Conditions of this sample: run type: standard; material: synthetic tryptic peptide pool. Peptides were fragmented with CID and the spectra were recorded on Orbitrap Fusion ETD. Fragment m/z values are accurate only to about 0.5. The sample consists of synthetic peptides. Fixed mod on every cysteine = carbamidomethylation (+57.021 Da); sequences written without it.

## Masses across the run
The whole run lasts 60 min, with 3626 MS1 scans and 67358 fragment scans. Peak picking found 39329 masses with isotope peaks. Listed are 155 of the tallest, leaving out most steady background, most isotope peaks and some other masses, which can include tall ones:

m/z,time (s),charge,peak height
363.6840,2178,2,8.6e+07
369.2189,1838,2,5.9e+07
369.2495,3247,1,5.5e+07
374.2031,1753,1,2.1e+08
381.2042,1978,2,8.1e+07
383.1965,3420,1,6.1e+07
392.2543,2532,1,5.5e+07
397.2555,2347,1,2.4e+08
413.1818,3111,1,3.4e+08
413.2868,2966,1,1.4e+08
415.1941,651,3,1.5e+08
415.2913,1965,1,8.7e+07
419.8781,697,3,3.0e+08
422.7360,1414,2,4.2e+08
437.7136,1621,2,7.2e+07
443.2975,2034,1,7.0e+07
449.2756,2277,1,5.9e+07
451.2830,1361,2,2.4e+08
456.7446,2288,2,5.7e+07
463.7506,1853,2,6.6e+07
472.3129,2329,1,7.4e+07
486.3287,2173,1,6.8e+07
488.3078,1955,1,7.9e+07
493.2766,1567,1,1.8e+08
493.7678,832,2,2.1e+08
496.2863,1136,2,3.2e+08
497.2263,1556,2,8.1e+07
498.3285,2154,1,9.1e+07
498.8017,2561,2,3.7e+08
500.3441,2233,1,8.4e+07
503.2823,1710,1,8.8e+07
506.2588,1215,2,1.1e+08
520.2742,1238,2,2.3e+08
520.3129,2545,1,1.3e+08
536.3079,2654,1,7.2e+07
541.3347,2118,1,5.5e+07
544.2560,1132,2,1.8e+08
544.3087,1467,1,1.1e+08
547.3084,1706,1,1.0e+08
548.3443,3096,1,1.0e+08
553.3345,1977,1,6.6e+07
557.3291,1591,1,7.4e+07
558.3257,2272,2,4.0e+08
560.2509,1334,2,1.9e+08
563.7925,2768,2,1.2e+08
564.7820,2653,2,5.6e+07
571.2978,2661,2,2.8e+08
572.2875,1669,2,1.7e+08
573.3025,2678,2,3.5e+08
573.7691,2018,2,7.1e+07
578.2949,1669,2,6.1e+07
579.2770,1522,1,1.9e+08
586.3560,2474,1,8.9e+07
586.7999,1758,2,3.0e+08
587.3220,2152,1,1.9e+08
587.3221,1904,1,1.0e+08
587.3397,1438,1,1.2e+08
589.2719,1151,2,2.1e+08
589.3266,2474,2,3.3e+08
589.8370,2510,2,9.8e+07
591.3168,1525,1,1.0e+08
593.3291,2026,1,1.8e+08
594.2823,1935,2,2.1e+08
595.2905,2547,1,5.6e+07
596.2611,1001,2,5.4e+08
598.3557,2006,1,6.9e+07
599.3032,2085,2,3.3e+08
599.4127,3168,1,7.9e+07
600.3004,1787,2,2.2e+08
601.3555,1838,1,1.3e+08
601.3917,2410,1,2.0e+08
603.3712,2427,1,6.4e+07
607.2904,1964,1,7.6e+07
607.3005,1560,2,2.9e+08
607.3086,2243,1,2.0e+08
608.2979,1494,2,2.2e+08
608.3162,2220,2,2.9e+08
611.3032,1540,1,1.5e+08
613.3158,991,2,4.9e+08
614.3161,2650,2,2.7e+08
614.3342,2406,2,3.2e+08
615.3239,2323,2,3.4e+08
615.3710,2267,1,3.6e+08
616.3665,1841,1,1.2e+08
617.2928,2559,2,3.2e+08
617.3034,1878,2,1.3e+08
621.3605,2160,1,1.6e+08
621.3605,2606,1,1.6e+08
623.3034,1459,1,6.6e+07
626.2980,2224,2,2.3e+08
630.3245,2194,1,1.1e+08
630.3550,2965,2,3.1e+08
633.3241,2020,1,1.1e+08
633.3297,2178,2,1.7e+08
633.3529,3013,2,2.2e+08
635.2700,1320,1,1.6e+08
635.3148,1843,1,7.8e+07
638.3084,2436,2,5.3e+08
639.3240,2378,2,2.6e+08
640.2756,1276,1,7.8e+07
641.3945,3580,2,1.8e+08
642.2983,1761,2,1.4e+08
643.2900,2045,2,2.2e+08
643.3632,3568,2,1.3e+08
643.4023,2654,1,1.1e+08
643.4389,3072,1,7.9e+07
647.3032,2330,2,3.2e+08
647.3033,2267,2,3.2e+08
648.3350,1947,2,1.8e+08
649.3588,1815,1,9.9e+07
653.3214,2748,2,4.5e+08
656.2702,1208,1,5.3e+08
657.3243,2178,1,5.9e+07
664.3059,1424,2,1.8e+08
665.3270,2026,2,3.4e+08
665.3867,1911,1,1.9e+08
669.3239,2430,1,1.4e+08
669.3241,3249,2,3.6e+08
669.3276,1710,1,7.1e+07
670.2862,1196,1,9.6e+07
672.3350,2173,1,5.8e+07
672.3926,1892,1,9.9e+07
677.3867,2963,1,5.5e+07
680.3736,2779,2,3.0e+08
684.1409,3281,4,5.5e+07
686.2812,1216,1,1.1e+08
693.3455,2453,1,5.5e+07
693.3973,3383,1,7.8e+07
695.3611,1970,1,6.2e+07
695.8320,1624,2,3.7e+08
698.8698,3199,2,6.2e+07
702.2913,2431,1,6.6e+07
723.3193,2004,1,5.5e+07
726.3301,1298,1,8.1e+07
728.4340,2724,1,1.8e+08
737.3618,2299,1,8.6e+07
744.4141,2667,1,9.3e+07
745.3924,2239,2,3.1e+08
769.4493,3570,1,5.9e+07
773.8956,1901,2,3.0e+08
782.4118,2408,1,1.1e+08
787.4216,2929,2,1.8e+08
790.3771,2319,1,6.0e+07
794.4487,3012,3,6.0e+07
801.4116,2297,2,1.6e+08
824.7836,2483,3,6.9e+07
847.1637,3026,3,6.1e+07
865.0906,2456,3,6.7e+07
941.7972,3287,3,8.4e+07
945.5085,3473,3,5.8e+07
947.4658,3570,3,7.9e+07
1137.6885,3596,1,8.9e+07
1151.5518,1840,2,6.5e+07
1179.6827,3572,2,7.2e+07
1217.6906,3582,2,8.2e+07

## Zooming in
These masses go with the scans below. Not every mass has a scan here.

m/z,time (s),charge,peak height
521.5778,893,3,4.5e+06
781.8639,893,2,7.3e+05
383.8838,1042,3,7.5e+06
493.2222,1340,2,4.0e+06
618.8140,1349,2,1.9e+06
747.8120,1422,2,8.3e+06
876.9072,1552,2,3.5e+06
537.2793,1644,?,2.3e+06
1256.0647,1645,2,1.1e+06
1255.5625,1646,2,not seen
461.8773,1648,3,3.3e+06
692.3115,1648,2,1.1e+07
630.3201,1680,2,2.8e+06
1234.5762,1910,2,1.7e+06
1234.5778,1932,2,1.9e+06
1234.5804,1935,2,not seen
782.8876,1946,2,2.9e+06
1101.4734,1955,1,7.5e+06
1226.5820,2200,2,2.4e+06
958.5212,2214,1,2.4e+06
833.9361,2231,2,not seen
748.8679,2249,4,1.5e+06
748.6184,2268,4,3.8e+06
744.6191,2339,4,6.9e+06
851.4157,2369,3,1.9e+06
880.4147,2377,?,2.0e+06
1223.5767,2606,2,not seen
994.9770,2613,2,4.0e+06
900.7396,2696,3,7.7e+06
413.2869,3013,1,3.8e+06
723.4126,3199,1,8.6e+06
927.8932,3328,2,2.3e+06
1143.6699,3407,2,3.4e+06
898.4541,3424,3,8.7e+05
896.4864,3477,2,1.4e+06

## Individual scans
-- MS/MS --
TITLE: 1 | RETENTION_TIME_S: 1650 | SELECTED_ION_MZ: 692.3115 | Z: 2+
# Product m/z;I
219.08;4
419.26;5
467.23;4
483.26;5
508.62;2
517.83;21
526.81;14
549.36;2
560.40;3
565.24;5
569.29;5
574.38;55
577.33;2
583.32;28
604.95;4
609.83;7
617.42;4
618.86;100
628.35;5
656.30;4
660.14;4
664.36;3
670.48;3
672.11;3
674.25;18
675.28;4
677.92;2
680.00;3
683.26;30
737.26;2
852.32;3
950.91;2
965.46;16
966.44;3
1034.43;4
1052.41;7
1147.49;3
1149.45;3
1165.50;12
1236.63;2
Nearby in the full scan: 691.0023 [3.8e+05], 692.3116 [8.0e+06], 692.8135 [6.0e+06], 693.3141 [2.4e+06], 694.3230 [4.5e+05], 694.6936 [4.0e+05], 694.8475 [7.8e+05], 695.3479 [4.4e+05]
Matched peaks:
mz,ion
219.08,y2
419.26,y4
1149.45,y10
737.26,b6
852.32,b7
965.46,b8
1052.41,b9
526.81,b9++
1165.50,b10
583.32,b10++
1236.63,b11
618.86,b11++
1034.43,b9-H2O
517.83,b9-H2O++
1147.49,b10-H2O
574.38,b5 or b10-H2O++
683.26,precursor-H2O++
966.44,b8 iso1
Peptide call: HPSHDYDISLAE (99%)

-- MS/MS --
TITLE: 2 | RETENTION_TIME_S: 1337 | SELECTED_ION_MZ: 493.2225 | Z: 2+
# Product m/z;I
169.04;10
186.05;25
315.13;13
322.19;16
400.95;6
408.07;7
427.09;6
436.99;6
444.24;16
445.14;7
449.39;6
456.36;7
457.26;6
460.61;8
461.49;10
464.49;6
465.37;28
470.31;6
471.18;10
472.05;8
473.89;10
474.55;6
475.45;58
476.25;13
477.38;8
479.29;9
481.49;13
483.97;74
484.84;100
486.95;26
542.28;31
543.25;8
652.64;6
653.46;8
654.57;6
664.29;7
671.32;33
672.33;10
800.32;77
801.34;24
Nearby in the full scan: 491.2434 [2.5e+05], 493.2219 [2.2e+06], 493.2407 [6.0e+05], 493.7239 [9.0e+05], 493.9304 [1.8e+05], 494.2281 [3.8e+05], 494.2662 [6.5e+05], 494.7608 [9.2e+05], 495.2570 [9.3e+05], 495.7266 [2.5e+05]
Matched peaks:
mz,ion
322.19,y2
542.28,y4
671.32,y5
800.32,y6
186.05,b2
315.13,b3
444.24,b4
664.29,b6
169.04,b2-NH3
427.09,b4-NH3
483.97,precursor-H2O++
445.14,b4 iso1
543.25,y4 iso1
672.33,y5 iso1
801.34,y6 iso1
Peptide call: GQEEGYFR (99%)

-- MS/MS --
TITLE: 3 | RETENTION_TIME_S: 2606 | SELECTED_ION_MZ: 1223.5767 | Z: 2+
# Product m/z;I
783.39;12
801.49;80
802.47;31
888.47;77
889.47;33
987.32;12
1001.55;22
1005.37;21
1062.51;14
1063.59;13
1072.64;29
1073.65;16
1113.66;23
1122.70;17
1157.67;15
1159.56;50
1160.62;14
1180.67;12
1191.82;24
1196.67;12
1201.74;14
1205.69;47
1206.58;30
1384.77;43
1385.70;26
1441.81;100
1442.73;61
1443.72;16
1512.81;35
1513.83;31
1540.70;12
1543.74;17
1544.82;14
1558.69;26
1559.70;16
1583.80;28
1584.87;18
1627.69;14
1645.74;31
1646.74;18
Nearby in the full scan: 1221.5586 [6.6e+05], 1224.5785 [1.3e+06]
Matched peaks:
mz,ion
801.49,y7
888.47,y8
1001.55,y9
1072.64,y10
1384.77,y13
1441.81,y14
1512.81,y15
1583.80,y16
1005.37,b9
1062.51,b10
1159.56,b11
1558.69,b15
1645.74,b16
987.32,b9-H2O
1540.70,b15-H2O
1627.69,b16-H2O
783.39,y7-H2O or y16-H2O++
802.47,y7 iso1
889.47,y8 iso1
1073.65,y10 iso1
1160.62,b11 iso1
1385.70,y13 iso1
1442.73,y14 iso1
1513.83,y15 iso1
1559.70,b15 iso1
1584.87,y16 iso1
1646.74,b16 iso1
Peptide call: WSSEDEEAAGPSQALSPLLSDTR (90%)

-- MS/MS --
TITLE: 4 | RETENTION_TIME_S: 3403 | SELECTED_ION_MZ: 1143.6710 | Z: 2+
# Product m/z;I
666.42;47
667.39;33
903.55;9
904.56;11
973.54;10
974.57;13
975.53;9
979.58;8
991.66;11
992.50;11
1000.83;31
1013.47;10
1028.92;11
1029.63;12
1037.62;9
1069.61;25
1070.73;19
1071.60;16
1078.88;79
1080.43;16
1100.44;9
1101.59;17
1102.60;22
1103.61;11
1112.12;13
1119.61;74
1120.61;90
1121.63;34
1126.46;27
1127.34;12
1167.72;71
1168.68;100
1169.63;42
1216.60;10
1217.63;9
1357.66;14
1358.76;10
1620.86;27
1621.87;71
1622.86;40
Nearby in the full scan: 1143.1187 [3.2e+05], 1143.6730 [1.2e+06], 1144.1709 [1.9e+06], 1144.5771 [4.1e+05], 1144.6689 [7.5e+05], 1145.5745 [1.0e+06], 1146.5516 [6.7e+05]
Matched peaks:
mz,ion
666.42,y7
1167.72,y12
903.55,b9
1119.61,b11
1216.60,b12
1620.86,b16
1101.59,b11-H2O
1102.60,b11-NH3
973.54,b10-NH3 or y10
1103.61,b11-NH3 iso1
1217.63,b12 iso1
Peptide call: ILIHGLQGASEPPPPLPPLAGVL (90%)

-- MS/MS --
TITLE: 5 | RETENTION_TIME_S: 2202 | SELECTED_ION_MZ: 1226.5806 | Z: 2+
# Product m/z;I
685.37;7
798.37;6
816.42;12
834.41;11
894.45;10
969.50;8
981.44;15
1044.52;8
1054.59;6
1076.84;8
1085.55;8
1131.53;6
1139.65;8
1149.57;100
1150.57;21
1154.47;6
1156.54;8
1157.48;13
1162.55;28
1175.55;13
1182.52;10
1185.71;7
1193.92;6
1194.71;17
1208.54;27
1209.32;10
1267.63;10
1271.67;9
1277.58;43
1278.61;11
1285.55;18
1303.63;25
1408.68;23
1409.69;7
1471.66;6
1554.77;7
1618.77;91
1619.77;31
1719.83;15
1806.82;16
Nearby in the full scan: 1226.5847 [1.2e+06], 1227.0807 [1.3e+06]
Matched peaks:
mz,ion
894.45,y8
981.44,y9
1149.57,y11
1277.58,y13
1408.68,y14
1618.77,y16
1719.83,y17
1806.82,y18
969.50,y19++
834.41,b9
1044.52,b11
1175.55,b12
1303.63,b14
1471.66,b16
1131.53,y11-H2O
816.42,b9-H2O
1157.48,b12-H2O
1285.55,b14-H2O
1150.57,y11 iso1
1278.61,y13 iso1
1409.69,y14 iso1
1619.77,y16 iso1
Peptide call: ALDSGAMSTPLMGAPASGNM[Oxidation]STLQK (90%)

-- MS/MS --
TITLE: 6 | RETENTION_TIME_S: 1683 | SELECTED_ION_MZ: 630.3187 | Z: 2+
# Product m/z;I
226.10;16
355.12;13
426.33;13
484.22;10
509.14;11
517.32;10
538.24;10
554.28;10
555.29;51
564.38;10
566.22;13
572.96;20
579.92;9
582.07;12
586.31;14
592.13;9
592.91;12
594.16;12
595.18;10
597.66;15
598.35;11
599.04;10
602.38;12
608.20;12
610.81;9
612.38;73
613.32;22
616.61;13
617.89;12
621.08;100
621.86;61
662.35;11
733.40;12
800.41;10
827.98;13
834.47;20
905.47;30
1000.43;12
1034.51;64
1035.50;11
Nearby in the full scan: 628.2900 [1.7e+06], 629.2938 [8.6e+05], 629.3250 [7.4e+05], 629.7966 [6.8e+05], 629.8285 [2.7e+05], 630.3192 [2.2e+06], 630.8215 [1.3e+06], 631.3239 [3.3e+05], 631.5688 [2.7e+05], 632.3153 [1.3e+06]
Matched peaks:
mz,ion
662.35,y5
733.40,y6
834.47,y7
905.47,y8
1034.51,y9
582.07,y10++
226.10,b2
355.12,b3
426.33,b4
598.35,b6
1000.43,b9
621.08,precursor-H2O++
1035.50,y9 iso1
Peptide call: PQEATACLELK (99%)

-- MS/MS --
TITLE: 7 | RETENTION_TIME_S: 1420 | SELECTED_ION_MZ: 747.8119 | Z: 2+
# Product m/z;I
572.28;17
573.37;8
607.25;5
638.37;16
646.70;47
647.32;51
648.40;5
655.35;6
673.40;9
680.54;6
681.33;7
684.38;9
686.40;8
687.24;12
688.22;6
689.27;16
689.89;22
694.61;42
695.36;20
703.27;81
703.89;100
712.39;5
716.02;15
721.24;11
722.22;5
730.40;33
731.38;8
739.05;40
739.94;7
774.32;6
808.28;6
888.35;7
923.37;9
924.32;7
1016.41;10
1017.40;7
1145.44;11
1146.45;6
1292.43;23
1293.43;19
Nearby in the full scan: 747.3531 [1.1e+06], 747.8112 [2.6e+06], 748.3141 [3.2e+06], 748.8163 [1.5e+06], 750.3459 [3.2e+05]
Matched peaks:
mz,ion
607.25,y5
721.24,y6
808.28,y7
923.37,y8
572.28,b5
687.24,b6
774.32,b7
888.35,b8
1016.41,b9
1145.44,b10
1292.43,b11
646.70,b11++
703.27,b12++ or y6-H2O
739.05,precursor-H2O++
573.37,b5 iso1
688.22,b6 iso1
722.22,y6 iso1
924.32,y8 iso1
1017.40,b9 iso1
1146.45,b10 iso1
1293.43,b11 iso1
Peptide call: HGYDVDSNQEM[Oxidation]IA (99%)

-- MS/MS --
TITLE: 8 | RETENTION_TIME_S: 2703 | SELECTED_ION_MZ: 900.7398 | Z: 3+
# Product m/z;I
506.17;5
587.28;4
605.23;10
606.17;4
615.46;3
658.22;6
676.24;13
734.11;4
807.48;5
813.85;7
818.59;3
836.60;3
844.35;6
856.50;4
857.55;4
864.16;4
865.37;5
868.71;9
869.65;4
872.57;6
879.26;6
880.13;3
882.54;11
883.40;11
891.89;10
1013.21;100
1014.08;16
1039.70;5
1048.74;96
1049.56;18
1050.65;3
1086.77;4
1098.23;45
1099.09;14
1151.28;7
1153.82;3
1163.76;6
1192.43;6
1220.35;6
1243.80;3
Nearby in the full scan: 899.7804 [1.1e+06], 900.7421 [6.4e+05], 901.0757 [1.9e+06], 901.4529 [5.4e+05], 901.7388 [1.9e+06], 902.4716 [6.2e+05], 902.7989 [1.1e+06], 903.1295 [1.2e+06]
Matched peaks:
mz,ion
734.11,y13++
807.48,y14++
1013.21,y18++
1048.74,y19++
1098.23,y20++
1163.76,y21++
506.17,b5
605.23,b6
676.24,b7
872.57,b16++
587.28,b6-H2O
658.22,b7-H2O
606.17,b6 iso1
Peptide call: DDSGMVAPSNIFHQPM[Oxidation]ASGFVDFSK (90%)

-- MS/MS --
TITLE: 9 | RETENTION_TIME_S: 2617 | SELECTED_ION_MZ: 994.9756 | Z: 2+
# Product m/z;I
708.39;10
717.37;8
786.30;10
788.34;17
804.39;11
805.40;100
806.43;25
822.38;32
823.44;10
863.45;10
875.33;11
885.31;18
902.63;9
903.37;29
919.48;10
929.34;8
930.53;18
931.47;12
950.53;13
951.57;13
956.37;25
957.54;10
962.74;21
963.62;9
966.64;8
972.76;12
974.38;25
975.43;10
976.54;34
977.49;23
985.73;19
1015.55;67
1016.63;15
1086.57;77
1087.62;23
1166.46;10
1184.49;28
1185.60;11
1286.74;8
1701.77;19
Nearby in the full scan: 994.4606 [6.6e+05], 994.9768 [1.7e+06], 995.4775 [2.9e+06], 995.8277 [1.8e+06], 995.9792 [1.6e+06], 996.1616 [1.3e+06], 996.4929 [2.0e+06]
Matched peaks:
mz,ion
708.39,y7
805.40,y8
1015.55,y10
1086.57,y11
1185.60,y12
1286.74,y13
804.39,b7
903.37,b8
974.38,b9
1184.49,b11
1701.77,b16
788.34,y8-NH3
786.30,b7-H2O
885.31,b8-H2O
956.37,b9-H2O
1166.46,b11-H2O
875.33,a8
806.43,y8 iso1
957.54,b9-H2O iso1
975.43,b9 iso1
1016.63,y10 iso1
1087.62,y11 iso1
Peptide call: VDDEEDTVAPLPGHLLGPD (90%)

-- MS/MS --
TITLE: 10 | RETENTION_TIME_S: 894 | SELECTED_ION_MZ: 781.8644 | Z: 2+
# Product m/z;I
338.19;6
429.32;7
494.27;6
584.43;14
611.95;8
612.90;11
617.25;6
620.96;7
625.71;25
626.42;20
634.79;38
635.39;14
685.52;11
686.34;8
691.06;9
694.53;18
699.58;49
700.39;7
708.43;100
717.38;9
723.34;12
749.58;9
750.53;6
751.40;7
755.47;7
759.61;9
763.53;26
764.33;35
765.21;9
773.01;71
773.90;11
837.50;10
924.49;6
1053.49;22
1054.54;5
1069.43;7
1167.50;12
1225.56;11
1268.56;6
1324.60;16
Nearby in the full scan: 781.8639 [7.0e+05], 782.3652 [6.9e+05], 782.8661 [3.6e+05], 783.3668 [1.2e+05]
Matched peaks:
mz,ion
1069.43,y9
1225.56,y10
1324.60,y11
338.19,b3
494.27,b4
723.34,b6
837.50,b7
924.49,b8
1053.49,b9
1167.50,b10
584.43,b10++
1268.56,b11
634.79,b11++
708.43,b12++
773.01,precursor-H2O++
1054.54,b9 iso1
Peptide call: THVRTQNSENTFE (99%)

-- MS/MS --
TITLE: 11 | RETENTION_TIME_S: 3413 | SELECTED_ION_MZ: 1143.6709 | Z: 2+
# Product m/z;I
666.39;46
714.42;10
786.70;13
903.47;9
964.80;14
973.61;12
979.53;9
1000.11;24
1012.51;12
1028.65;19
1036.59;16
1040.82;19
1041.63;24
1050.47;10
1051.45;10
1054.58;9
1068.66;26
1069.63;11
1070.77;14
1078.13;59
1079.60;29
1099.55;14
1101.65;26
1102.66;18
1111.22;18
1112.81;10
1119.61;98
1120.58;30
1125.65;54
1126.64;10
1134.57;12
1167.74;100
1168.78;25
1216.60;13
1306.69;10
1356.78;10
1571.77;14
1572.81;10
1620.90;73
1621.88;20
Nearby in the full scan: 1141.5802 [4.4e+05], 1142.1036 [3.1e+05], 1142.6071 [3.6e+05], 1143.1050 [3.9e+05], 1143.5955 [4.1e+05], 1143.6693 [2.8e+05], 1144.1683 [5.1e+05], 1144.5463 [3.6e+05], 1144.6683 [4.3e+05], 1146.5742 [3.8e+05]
The same precursor as scan 4 and at about the same time. Recurring here: that scan's b9, b11, b12, b16, y7 and y12.
Matched peaks:
mz,ion
666.39,y7
973.61,y10
1070.77,y11
1167.74,y12
903.47,b9
1119.61,b11
1216.60,b12
1620.90,b16
1000.11,b20++
1028.65,b21++
1101.65,b11-H2O
1078.13,b22++ or y22-H2O++
1134.57,precursor-H2O++
1102.66,b11-H2O iso1
1120.58,b11 iso1
1168.78,y12 iso1
Peptide call: ILIHGLQGASEPPPPLPPLAGVL (90%)

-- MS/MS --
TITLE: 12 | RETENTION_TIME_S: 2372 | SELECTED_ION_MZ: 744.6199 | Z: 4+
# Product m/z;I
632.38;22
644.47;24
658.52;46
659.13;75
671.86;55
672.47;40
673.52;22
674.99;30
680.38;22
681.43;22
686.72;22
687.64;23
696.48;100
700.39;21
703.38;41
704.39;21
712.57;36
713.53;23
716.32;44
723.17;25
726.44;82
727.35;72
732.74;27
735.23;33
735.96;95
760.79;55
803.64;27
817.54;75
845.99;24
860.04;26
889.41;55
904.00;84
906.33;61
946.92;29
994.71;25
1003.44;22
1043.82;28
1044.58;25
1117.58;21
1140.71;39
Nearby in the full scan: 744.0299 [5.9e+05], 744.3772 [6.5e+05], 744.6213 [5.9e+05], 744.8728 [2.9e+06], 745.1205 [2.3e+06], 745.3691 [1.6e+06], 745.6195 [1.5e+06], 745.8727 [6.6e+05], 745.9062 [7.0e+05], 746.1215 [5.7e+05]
Matched peaks:
mz,ion
632.38,y5
703.38,y6
889.41,y7
1117.58,y9
1043.82,y17++
1140.71,y19++
760.79,y19+++
803.64,y20+++
904.00,y23+++
817.54,b14++
906.33,b23+++
696.48,b6 or b18+++
704.39,y6 iso1
Peptide call: HEMVAKPPVICSHFPQDLWAEQDIK (99%)

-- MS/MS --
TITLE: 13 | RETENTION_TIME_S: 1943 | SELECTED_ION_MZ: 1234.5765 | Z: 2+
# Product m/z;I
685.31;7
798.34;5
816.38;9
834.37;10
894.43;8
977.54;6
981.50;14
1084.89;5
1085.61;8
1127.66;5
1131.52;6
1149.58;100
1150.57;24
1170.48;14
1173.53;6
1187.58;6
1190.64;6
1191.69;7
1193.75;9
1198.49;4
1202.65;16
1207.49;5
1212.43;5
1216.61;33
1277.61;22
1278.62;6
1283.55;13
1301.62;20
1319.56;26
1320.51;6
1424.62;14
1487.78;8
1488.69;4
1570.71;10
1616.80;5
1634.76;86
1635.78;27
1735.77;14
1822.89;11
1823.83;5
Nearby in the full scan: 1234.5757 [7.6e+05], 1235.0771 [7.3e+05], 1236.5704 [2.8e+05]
Against scan 5, this peptide measures about 15.99 Da heavier. Recurring here: that scan's b9, y8, y9, y11 and y13. Shifted by that mass: scan 5's b12 to 1191.69, b14 to 1319.56, b16 to 1487.78, y14 to 1424.62, y16 to 1634.76.
Matched peaks:
mz,ion
894.43,y8
981.50,y9
1149.58,y11
1277.61,y13
1424.62,y14
1634.76,y16
1735.77,y17
1822.89,y18
977.54,y19++
1084.89,y22++
834.37,b9
1191.69,b12
1319.56,b14
1487.78,b16
1131.52,y11-H2O
1202.65,y12-H2O
1616.80,y16-H2O
816.38,b9-H2O
1173.53,b12-H2O
1301.62,b14-H2O
1150.57,y11 iso1
1278.62,y13 iso1
1320.51,b14 iso1
1488.69,b16 iso1
1635.78,y16 iso1
1823.83,y18 iso1
Peptide call: ALDSGAMSTPLM[Oxidation]GAPASGNM[Oxidation]STLQK (90%)

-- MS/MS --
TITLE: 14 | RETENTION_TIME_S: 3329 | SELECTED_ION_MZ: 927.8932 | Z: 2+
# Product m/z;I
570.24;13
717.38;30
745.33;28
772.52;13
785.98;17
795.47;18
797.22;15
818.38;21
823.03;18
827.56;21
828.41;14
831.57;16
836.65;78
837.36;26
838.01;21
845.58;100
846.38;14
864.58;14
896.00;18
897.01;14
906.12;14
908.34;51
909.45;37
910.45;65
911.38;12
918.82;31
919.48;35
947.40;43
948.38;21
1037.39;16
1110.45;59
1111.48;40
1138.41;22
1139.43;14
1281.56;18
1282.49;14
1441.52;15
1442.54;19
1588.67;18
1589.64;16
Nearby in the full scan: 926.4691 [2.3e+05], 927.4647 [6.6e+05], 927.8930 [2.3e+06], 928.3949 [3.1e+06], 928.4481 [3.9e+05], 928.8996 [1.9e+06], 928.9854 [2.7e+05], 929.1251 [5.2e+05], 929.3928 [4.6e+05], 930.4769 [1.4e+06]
Matched peaks:
mz,ion
745.33,y6
908.34,y7
1037.39,y8
1138.41,y9
570.24,b5
717.38,b6
818.38,b7
947.40,b8
1110.45,b9
1281.56,b11
1441.52,b12
1588.67,b13
845.58,b14++
918.82,precursor-H2O++
909.45,y7 iso1
948.38,b8 iso1
1111.48,b9 iso1
1139.43,y9 iso1
1282.49,b11 iso1
1589.64,b13 iso1
Peptide call: DFAHVFTEYGNCFTF (99%)

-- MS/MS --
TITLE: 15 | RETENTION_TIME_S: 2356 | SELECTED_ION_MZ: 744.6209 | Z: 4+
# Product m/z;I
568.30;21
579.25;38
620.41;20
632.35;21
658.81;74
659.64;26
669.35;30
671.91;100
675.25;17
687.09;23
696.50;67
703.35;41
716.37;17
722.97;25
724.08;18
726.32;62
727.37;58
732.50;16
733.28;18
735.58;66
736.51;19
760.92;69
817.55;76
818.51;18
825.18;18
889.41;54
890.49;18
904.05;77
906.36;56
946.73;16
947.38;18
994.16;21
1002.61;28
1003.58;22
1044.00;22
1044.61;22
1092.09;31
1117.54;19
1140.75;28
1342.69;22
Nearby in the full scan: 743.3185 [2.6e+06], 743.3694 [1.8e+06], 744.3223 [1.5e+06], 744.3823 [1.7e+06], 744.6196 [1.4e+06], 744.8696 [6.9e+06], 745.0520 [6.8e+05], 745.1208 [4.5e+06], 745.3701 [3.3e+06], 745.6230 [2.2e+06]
The same precursor as scan 12 and at about the same time. Recurring here: that scan's b23+++, y5, y6, y7, y9, y19++, y19+++ and y23+++.
Matched peaks:
mz,ion
632.35,y5
703.35,y6
889.41,y7
1002.61,y8
1117.54,y9
1342.69,y11
671.91,y11++
994.16,y16++
1092.09,y18++
1140.75,y19++
760.92,y19+++
904.05,y23+++
568.30,b5
675.25,b12++
817.55,b14++
620.41,b16+++
658.81,b17+++
825.18,b21+++
906.36,b23+++
1044.00,b18++ or y17++
1003.58,y8 iso1
Peptide call: HEMVAKPPVICSHFPQDLWAEQDIK (99%)

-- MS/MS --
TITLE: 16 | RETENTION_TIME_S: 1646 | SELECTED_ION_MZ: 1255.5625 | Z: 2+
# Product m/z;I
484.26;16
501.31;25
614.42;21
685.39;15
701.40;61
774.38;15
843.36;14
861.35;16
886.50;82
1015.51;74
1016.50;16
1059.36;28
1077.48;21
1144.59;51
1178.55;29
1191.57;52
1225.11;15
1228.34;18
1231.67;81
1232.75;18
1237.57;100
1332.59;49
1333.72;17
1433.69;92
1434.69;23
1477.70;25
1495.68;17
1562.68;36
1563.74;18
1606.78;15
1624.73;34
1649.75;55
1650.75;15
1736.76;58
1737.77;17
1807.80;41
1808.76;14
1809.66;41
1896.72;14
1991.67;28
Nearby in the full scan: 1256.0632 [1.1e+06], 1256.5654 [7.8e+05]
Matched peaks:
mz,ion
501.31,y4
614.42,y5
701.40,y6
886.50,y8
1015.51,y9
1144.59,y10
1231.67,y11
1332.59,y12
1433.69,y13
1562.68,y14
1649.75,y15
1736.76,y16
1807.80,y17
774.38,b9
861.35,b10
1077.48,b12
1178.55,b13
1495.68,b16
1624.73,b17
1809.66,b19
1896.72,b20
484.26,y4-NH3
685.39,b8-H2O
843.36,b10-H2O
1059.36,b12-H2O
1477.70,b16-H2O
1606.78,b17-H2O
1016.50,y9 iso1
1232.75,y11 iso1
1333.72,y12 iso1
1434.69,y13 iso1
1563.74,y14 iso1
1650.75,y15 iso1
1737.77,y16 iso1
1808.76,y17 iso1
Peptide call: AAASAMAEASSETTSEEGQSIQEPK (99%)

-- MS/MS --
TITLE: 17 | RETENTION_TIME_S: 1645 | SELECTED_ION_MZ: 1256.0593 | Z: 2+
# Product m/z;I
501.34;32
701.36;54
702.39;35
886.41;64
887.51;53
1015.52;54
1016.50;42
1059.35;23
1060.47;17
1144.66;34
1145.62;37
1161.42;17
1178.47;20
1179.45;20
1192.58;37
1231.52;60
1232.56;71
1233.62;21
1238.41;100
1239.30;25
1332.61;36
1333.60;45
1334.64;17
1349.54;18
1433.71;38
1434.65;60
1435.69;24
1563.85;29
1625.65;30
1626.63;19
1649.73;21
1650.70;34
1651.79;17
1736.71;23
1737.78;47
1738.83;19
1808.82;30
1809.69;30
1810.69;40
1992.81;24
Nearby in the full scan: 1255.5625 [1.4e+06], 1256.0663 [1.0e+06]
Matched peaks:
mz,ion
501.34,y4
701.36,y6
1016.50,y9
1145.62,y10
1232.56,y11
1333.60,y12
1434.65,y13
1563.85,y14
1650.70,y15
1737.78,y16
1808.82,y17
1178.47,b13
1810.69,b19
1059.35,b12-H2O
1349.54,b15-NH3
1992.81,b21-H2O
1060.47,b12-H2O iso1
1233.62,y11 iso1
1334.64,y12 iso1
1435.69,y13 iso1
1651.79,y15 iso1
1738.83,y16 iso1
1809.69,y17 iso1
Peptide call: AAASAMAEASSETTSEEGQ[Deamidated]SIQEPK (30%); AAASAMAEASSETTSEEGQSIQ[Deamidated]EPK (10%)
The doubt is over which residue is modified.

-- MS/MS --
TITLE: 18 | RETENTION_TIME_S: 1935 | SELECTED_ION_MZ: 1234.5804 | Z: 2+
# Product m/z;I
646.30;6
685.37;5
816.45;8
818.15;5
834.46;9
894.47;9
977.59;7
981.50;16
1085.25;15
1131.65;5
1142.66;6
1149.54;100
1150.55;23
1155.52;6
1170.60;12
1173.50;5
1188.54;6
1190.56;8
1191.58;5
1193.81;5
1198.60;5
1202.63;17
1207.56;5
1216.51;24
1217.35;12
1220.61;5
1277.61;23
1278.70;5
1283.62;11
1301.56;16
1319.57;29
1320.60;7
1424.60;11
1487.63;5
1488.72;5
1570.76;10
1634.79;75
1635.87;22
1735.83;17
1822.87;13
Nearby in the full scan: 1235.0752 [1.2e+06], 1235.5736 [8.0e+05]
Same precursor as scan 13 and at about the same time. Recurring here: scan 13's y11, y13, y14, y16, y17, y18, y19++ and y22++.
Matched peaks:
mz,ion
894.47,y8
981.50,y9
1149.54,y11
1277.61,y13
1424.60,y14
1634.79,y16
818.15,y16++
1735.83,y17
1822.87,y18
977.59,y19++
1085.25,y22++
1142.66,y23++
646.30,b7
834.46,b9
1191.58,b12
1319.57,b14
1487.63,b16
1131.65,y11-H2O
1202.63,y12-H2O
816.45,b9-H2O
1173.50,b12-H2O
1301.56,b14-H2O
1150.55,y11 iso1
1278.70,y13 iso1
1320.60,b14 iso1
1488.72,b16 iso1
1635.87,y16 iso1
Peptide call: ALDSGAMSTPLM[Oxidation]GAPASGNM[Oxidation]STLQK (99%)

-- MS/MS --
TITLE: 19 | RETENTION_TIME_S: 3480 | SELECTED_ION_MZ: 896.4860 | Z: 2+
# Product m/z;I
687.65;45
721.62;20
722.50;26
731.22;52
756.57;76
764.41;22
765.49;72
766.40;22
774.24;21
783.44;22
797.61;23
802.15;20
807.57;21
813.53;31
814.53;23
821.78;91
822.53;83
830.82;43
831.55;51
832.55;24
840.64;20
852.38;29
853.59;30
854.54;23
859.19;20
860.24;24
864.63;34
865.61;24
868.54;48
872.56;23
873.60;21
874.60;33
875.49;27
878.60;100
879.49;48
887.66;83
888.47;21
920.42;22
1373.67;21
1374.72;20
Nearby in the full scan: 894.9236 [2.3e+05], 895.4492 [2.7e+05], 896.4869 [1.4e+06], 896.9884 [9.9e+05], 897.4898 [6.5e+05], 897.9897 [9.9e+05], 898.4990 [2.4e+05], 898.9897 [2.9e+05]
Matched peaks:
mz,ion
872.56,y8
764.41,b7
920.42,b9
1373.67,b13
687.65,b13++
887.66,precursor-H2O++
1374.72,b13 iso1
Peptide call: NHSEPQAGVNLLLSSLI (90%)

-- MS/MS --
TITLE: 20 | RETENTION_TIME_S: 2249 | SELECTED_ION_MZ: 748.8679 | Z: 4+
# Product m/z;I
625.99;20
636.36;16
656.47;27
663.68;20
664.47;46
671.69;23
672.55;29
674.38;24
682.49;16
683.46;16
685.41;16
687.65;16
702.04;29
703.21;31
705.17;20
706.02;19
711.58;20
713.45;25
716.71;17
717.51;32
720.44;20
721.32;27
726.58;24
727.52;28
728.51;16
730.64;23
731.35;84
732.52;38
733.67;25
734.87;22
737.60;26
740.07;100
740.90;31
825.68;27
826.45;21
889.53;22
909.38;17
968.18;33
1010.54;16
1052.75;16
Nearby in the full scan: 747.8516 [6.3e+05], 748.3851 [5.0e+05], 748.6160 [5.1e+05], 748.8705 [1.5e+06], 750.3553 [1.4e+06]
Matched peaks: no ion series assigned
Peptide call: none found

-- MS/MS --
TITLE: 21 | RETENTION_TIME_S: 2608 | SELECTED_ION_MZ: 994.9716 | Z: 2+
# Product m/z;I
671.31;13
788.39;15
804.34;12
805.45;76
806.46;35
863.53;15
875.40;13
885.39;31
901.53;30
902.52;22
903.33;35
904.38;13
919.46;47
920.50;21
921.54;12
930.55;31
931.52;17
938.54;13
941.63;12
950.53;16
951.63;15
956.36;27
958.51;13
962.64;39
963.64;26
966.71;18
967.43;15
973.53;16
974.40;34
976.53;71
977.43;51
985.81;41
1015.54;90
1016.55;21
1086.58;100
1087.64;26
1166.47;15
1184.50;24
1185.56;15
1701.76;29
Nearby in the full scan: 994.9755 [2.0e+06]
Same precursor as scan 9 and at about the same time. The peaks in common include scan 9's b7, b8, b9, b11, b16, y8, y10 and y11.
Matched peaks:
mz,ion
805.45,y8
1015.54,y10
1086.58,y11
804.34,b7
903.33,b8
974.40,b9
1184.50,b11
1701.76,b16
788.39,y8-NH3
885.39,b8-H2O
956.36,b9-H2O
1166.47,b11-H2O
875.40,a8
985.81,precursor-H2O++
806.46,y8 iso1
904.38,b8 iso1
1016.55,y10 iso1
1087.64,y11 iso1
Peptide call: VDDEEDTVAPLPGHLLGPD (90%)

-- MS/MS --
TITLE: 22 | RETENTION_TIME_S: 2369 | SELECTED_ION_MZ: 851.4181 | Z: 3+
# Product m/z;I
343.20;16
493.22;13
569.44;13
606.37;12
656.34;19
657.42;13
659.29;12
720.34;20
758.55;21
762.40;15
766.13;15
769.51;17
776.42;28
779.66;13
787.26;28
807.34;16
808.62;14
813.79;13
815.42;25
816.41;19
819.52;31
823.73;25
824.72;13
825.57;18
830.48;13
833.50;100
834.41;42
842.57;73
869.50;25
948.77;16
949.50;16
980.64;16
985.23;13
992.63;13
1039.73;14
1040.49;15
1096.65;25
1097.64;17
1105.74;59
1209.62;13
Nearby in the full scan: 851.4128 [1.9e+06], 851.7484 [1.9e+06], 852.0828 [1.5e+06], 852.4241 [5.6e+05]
Matched peaks:
mz,ion
343.20,y3
569.44,y5
656.34,y6
769.51,y7
980.64,y10
825.57,y16++
787.26,b14++
815.42,b15++
992.63,b19++
1105.74,b21++
1096.65,b21-H2O++
659.29,a6
Peptide call: HM[Oxidation]DLSSSEPSQDIEGPGLSILPAR (90%)

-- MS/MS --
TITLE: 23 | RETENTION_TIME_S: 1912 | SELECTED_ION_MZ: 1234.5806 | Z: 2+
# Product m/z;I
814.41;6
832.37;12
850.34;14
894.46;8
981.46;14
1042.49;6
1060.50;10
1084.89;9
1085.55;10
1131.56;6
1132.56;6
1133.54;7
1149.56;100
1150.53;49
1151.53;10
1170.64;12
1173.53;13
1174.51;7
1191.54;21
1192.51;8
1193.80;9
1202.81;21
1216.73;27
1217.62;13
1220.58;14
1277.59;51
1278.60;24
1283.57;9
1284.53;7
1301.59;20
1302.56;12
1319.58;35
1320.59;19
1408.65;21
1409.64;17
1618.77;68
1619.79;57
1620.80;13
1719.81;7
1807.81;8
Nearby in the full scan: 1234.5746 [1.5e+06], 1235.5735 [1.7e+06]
The same precursor as scan 18 and at about the same time. A modification may sit on another residue here, which would move the fragments between the two sites. Shared peaks include scan 18's b12, b14, y8, y9, y11, y13 and y22++.
Matched peaks:
mz,ion
894.46,y8
981.46,y9
1149.56,y11
1220.58,y12
1277.59,y13
1408.65,y14
1618.77,y16
1719.81,y17
1084.89,y22++
850.34,b9
1060.50,b11
1191.54,b12
1319.58,b14
1131.56,y11-H2O
1133.54,y23-H2O++
832.37,b9-H2O
1042.49,b11-H2O
1173.53,b12-H2O
1301.59,b14-H2O
1150.53,y11 iso1
1192.51,b12 iso1
1278.60,y13 iso1
1302.56,b14-H2O iso1
1320.59,b14 iso1
1409.64,y14 iso1
1619.79,y16 iso1
Peptide call: ALDSGAM[Oxidation]STPLMGAPASGNM[Oxidation]STLQK (90%)

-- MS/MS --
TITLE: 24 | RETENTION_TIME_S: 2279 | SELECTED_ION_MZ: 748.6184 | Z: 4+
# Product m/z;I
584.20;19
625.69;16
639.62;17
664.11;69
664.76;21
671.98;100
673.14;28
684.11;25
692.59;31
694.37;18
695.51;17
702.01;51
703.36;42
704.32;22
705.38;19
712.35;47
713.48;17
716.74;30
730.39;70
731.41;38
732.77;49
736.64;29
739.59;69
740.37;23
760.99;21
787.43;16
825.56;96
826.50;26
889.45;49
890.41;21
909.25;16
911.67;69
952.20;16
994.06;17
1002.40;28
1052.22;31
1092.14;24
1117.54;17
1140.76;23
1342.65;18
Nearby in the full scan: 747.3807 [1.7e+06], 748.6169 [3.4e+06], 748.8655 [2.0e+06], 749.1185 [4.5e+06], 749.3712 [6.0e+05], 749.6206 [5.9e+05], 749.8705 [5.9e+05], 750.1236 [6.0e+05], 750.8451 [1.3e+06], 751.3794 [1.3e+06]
Compared with scan 15, the neutral mass is about 15.99 Da heavier. The peaks in common include that scan's y8, y9, y11, y11++, y16++, y18++, y19++ and y19+++. Moved by the same mass, divided by the ion's charge: scan 15's b5 to 584.20, b14++ to 825.56, b17+++ to 664.11, b23+++ to 911.67, y23+++ to 909.25.
Matched peaks:
mz,ion
703.36,y6
889.45,y7
1002.40,y8
1117.54,y9
1342.65,y11
671.98,y11++
994.06,y16++
1092.14,y18++
1140.76,y19++
760.99,y19+++
909.25,y23+++
952.20,y24+++
584.20,b5
712.35,b6
825.56,b14++
664.11,b17+++
1052.22,b18++
702.01,b18+++
911.67,b23+++
694.37,b6-H2O
625.69,y15+++ or b16+++
704.32,y6 iso1
713.48,b6 iso1
890.41,y7 iso1
Peptide call: HEM[Oxidation]VAKPPVICSHFPQDLWAEQDIK (99%)

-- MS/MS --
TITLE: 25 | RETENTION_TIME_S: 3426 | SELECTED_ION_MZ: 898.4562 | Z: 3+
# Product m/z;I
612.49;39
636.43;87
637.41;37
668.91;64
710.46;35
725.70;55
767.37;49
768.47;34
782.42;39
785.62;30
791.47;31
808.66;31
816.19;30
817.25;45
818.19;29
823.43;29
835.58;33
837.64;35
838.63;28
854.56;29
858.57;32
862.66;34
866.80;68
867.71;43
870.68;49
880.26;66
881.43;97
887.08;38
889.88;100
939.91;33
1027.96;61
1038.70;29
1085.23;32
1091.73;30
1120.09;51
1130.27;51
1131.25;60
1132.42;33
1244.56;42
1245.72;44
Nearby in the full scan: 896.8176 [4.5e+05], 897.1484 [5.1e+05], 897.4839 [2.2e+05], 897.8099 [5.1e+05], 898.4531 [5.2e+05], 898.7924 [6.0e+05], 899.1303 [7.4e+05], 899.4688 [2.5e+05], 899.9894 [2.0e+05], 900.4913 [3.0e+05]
Matched peaks:
mz,ion
1244.56,y11
785.62,y14++
612.49,b11++
668.91,b12++
725.70,b13++
1130.27,b21++
Peptide call: AGDHSEWLIDVLLPQAEISAICQK (45%); VEVARVLLDHGAGINTHSNEFKESA (5%)
More than one sequence is compatible with the scan.

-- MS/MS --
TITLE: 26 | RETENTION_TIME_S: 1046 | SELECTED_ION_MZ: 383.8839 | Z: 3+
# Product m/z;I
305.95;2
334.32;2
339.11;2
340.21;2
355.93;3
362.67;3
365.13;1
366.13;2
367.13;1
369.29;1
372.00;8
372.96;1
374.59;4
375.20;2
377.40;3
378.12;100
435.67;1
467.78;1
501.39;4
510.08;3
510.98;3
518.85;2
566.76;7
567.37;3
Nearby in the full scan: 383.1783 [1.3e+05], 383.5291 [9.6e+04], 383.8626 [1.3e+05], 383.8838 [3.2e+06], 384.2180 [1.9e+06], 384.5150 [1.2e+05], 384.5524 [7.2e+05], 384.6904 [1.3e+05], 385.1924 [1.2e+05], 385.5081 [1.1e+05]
Matched peaks:
mz,ion
355.93,y6++
378.12,precursor-H2O+++
Peptide call: QSSHLSKHLL (70%)

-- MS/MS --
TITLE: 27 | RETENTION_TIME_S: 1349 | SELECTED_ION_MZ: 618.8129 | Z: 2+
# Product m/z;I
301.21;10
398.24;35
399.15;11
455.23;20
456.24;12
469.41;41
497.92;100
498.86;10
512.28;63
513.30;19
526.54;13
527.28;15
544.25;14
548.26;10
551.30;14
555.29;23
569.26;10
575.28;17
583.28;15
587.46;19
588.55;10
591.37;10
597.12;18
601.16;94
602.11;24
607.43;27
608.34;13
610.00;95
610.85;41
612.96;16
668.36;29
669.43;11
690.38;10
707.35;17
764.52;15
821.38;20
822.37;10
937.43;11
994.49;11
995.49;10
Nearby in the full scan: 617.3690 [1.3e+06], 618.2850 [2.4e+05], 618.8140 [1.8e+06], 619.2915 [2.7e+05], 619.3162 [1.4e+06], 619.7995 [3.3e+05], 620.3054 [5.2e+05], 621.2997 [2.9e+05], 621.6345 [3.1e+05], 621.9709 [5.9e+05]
Matched peaks:
mz,ion
301.21,y3
398.24,y4
455.23,y5
512.28,y6
668.36,y8
937.43,y11
469.41,y11++
994.49,y12
497.92,y12++
569.26,b6
551.30,b6-H2O
707.35,b8-H2O
821.38,b10-H2O
610.00,precursor-H2O++
399.15,y4 iso1
513.30,y6 iso1
669.43,y8 iso1
Peptide call: ELGPGDGVGGPPGK (99%)

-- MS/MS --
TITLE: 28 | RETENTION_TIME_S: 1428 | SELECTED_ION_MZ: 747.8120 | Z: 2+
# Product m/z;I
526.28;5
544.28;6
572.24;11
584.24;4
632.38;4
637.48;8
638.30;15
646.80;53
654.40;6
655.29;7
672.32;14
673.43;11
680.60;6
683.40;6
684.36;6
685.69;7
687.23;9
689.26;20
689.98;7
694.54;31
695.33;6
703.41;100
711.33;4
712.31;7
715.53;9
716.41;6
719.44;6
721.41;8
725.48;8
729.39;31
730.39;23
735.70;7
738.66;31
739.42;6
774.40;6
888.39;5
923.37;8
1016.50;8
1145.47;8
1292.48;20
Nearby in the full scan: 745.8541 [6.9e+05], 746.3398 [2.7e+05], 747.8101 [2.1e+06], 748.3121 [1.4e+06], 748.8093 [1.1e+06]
The same precursor as scan 7 and at about the same time. Shared peaks include that scan's b7, b8, b9, b10, b11, b11++, y6 and y8.
Matched peaks:
mz,ion
721.41,y6
923.37,y8
572.24,b5
687.23,b6
774.40,b7
888.39,b8
1016.50,b9
1145.47,b10
1292.48,b11
646.80,b11++
703.41,b12++
544.28,a5
738.66,precursor-H2O++
Peptide call: HGYDVDSNQEM[Oxidation]IA (99%)

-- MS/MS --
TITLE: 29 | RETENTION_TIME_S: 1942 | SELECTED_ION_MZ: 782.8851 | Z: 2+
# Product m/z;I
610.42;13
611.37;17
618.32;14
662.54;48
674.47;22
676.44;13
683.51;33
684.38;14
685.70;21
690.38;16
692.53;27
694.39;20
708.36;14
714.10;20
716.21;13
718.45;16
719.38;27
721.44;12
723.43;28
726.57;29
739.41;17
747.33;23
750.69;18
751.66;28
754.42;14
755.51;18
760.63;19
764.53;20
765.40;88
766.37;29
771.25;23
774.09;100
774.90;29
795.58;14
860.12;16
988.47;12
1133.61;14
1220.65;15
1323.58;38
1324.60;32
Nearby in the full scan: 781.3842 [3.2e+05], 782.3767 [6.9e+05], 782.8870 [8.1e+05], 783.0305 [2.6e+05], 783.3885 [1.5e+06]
Matched peaks:
mz,ion
719.38,y6
1323.58,y12
726.57,y13++
1133.61,b11
1220.65,b12
662.54,b6 or y12++
774.09,precursor-H2O++
1324.60,y12 iso1
Peptide call: LQPVHSPSSSLSYY (99%)

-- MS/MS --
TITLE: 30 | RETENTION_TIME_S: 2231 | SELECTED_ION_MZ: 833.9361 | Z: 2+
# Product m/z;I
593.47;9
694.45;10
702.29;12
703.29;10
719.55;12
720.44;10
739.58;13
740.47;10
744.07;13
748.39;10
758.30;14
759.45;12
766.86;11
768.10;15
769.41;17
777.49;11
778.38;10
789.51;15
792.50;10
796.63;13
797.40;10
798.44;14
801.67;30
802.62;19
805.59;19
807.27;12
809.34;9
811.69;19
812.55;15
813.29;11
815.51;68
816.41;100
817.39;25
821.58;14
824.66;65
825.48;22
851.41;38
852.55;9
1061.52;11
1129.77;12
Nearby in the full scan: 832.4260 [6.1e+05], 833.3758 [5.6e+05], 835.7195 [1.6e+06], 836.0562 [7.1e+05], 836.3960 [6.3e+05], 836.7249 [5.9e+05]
Matched peaks:
mz,ion
719.55,y7
816.41,y8
777.49,y15++
851.41,b8
1061.52,b10
798.44,y8-H2O
824.66,precursor-H2O++
817.39,y8 iso1
852.55,b8 iso1
Peptide call: ISHTSPDIPLSTQTGI (90%)

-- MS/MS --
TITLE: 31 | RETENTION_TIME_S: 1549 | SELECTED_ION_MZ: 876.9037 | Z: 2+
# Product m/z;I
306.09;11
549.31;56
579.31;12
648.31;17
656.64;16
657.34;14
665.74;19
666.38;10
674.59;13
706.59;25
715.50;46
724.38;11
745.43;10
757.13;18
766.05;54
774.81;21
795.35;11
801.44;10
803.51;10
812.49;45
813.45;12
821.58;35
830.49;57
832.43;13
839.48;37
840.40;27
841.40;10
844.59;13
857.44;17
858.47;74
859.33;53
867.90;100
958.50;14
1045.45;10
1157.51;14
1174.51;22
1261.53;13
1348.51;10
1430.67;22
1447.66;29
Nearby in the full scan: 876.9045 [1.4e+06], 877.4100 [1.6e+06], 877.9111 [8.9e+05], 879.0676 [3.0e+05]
Matched peaks:
mz,ion
306.09,y3
579.31,y6
795.35,y8
857.44,b7
958.50,b8
1045.45,b9
1174.51,b10
1261.53,b11
1348.51,b12
1447.66,b13
724.38,b13++
1157.51,b10-NH3
1430.67,b13-NH3
839.48,b7-H2O or b15++
867.90,precursor-H2O++
Peptide call: QGICRLETSESSVTEG (99%)

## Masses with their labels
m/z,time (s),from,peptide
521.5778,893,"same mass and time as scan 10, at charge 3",THVRTQNSENTFE
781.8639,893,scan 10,THVRTQNSENTFE
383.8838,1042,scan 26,QSSHLSKHLL (uncertain)
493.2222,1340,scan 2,GQEEGYFR
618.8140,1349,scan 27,ELGPGDGVGGPPGK
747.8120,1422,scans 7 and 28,HGYDVDSNQEM[Oxidation]IA
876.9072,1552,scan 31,QGICRLETSESSVTEG
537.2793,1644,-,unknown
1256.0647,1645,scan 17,AAASAMAEASSETTSEEGQ[Deamidated]SIQEPK (only a guess)
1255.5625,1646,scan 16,AAASAMAEASSETTSEEGQSIQEPK
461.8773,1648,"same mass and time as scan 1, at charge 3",HPSHDYDISLAE
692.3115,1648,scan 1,HPSHDYDISLAE
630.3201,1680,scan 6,PQEATACLELK
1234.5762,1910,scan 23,ALDSGAM[Oxidation]STPLMGAPASGNM[Oxidation]STLQK
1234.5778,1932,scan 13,ALDSGAMSTPLM[Oxidation]GAPASGNM[Oxidation]STLQK
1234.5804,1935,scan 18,ALDSGAMSTPLM[Oxidation]GAPASGNM[Oxidation]STLQK
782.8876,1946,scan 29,LQPVHSPSSSLSYY
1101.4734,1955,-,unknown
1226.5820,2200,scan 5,ALDSGAMSTPLMGAPASGNM[Oxidation]STLQK
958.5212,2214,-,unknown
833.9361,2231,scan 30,ISHTSPDIPLSTQTGI
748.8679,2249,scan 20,unknown
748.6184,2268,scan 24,HEM[Oxidation]VAKPPVICSHFPQDLWAEQDIK
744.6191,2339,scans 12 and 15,HEMVAKPPVICSHFPQDLWAEQDIK
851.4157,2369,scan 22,HM[Oxidation]DLSSSEPSQDIEGPGLSILPAR
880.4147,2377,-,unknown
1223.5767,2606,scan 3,WSSEDEEAAGPSQALSPLLSDTR
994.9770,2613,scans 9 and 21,VDDEEDTVAPLPGHLLGPD
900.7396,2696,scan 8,DDSGMVAPSNIFHQPM[Oxidation]ASGFVDFSK
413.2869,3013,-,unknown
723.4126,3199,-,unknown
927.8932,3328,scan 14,DFAHVFTEYGNCFTF
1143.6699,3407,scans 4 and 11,ILIHGLQGASEPPPPLPPLAGVL
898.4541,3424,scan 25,AGDHSEWLIDVLLPQAEISAICQK (only a guess)
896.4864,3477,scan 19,NHSEPQAGVNLLLSSLI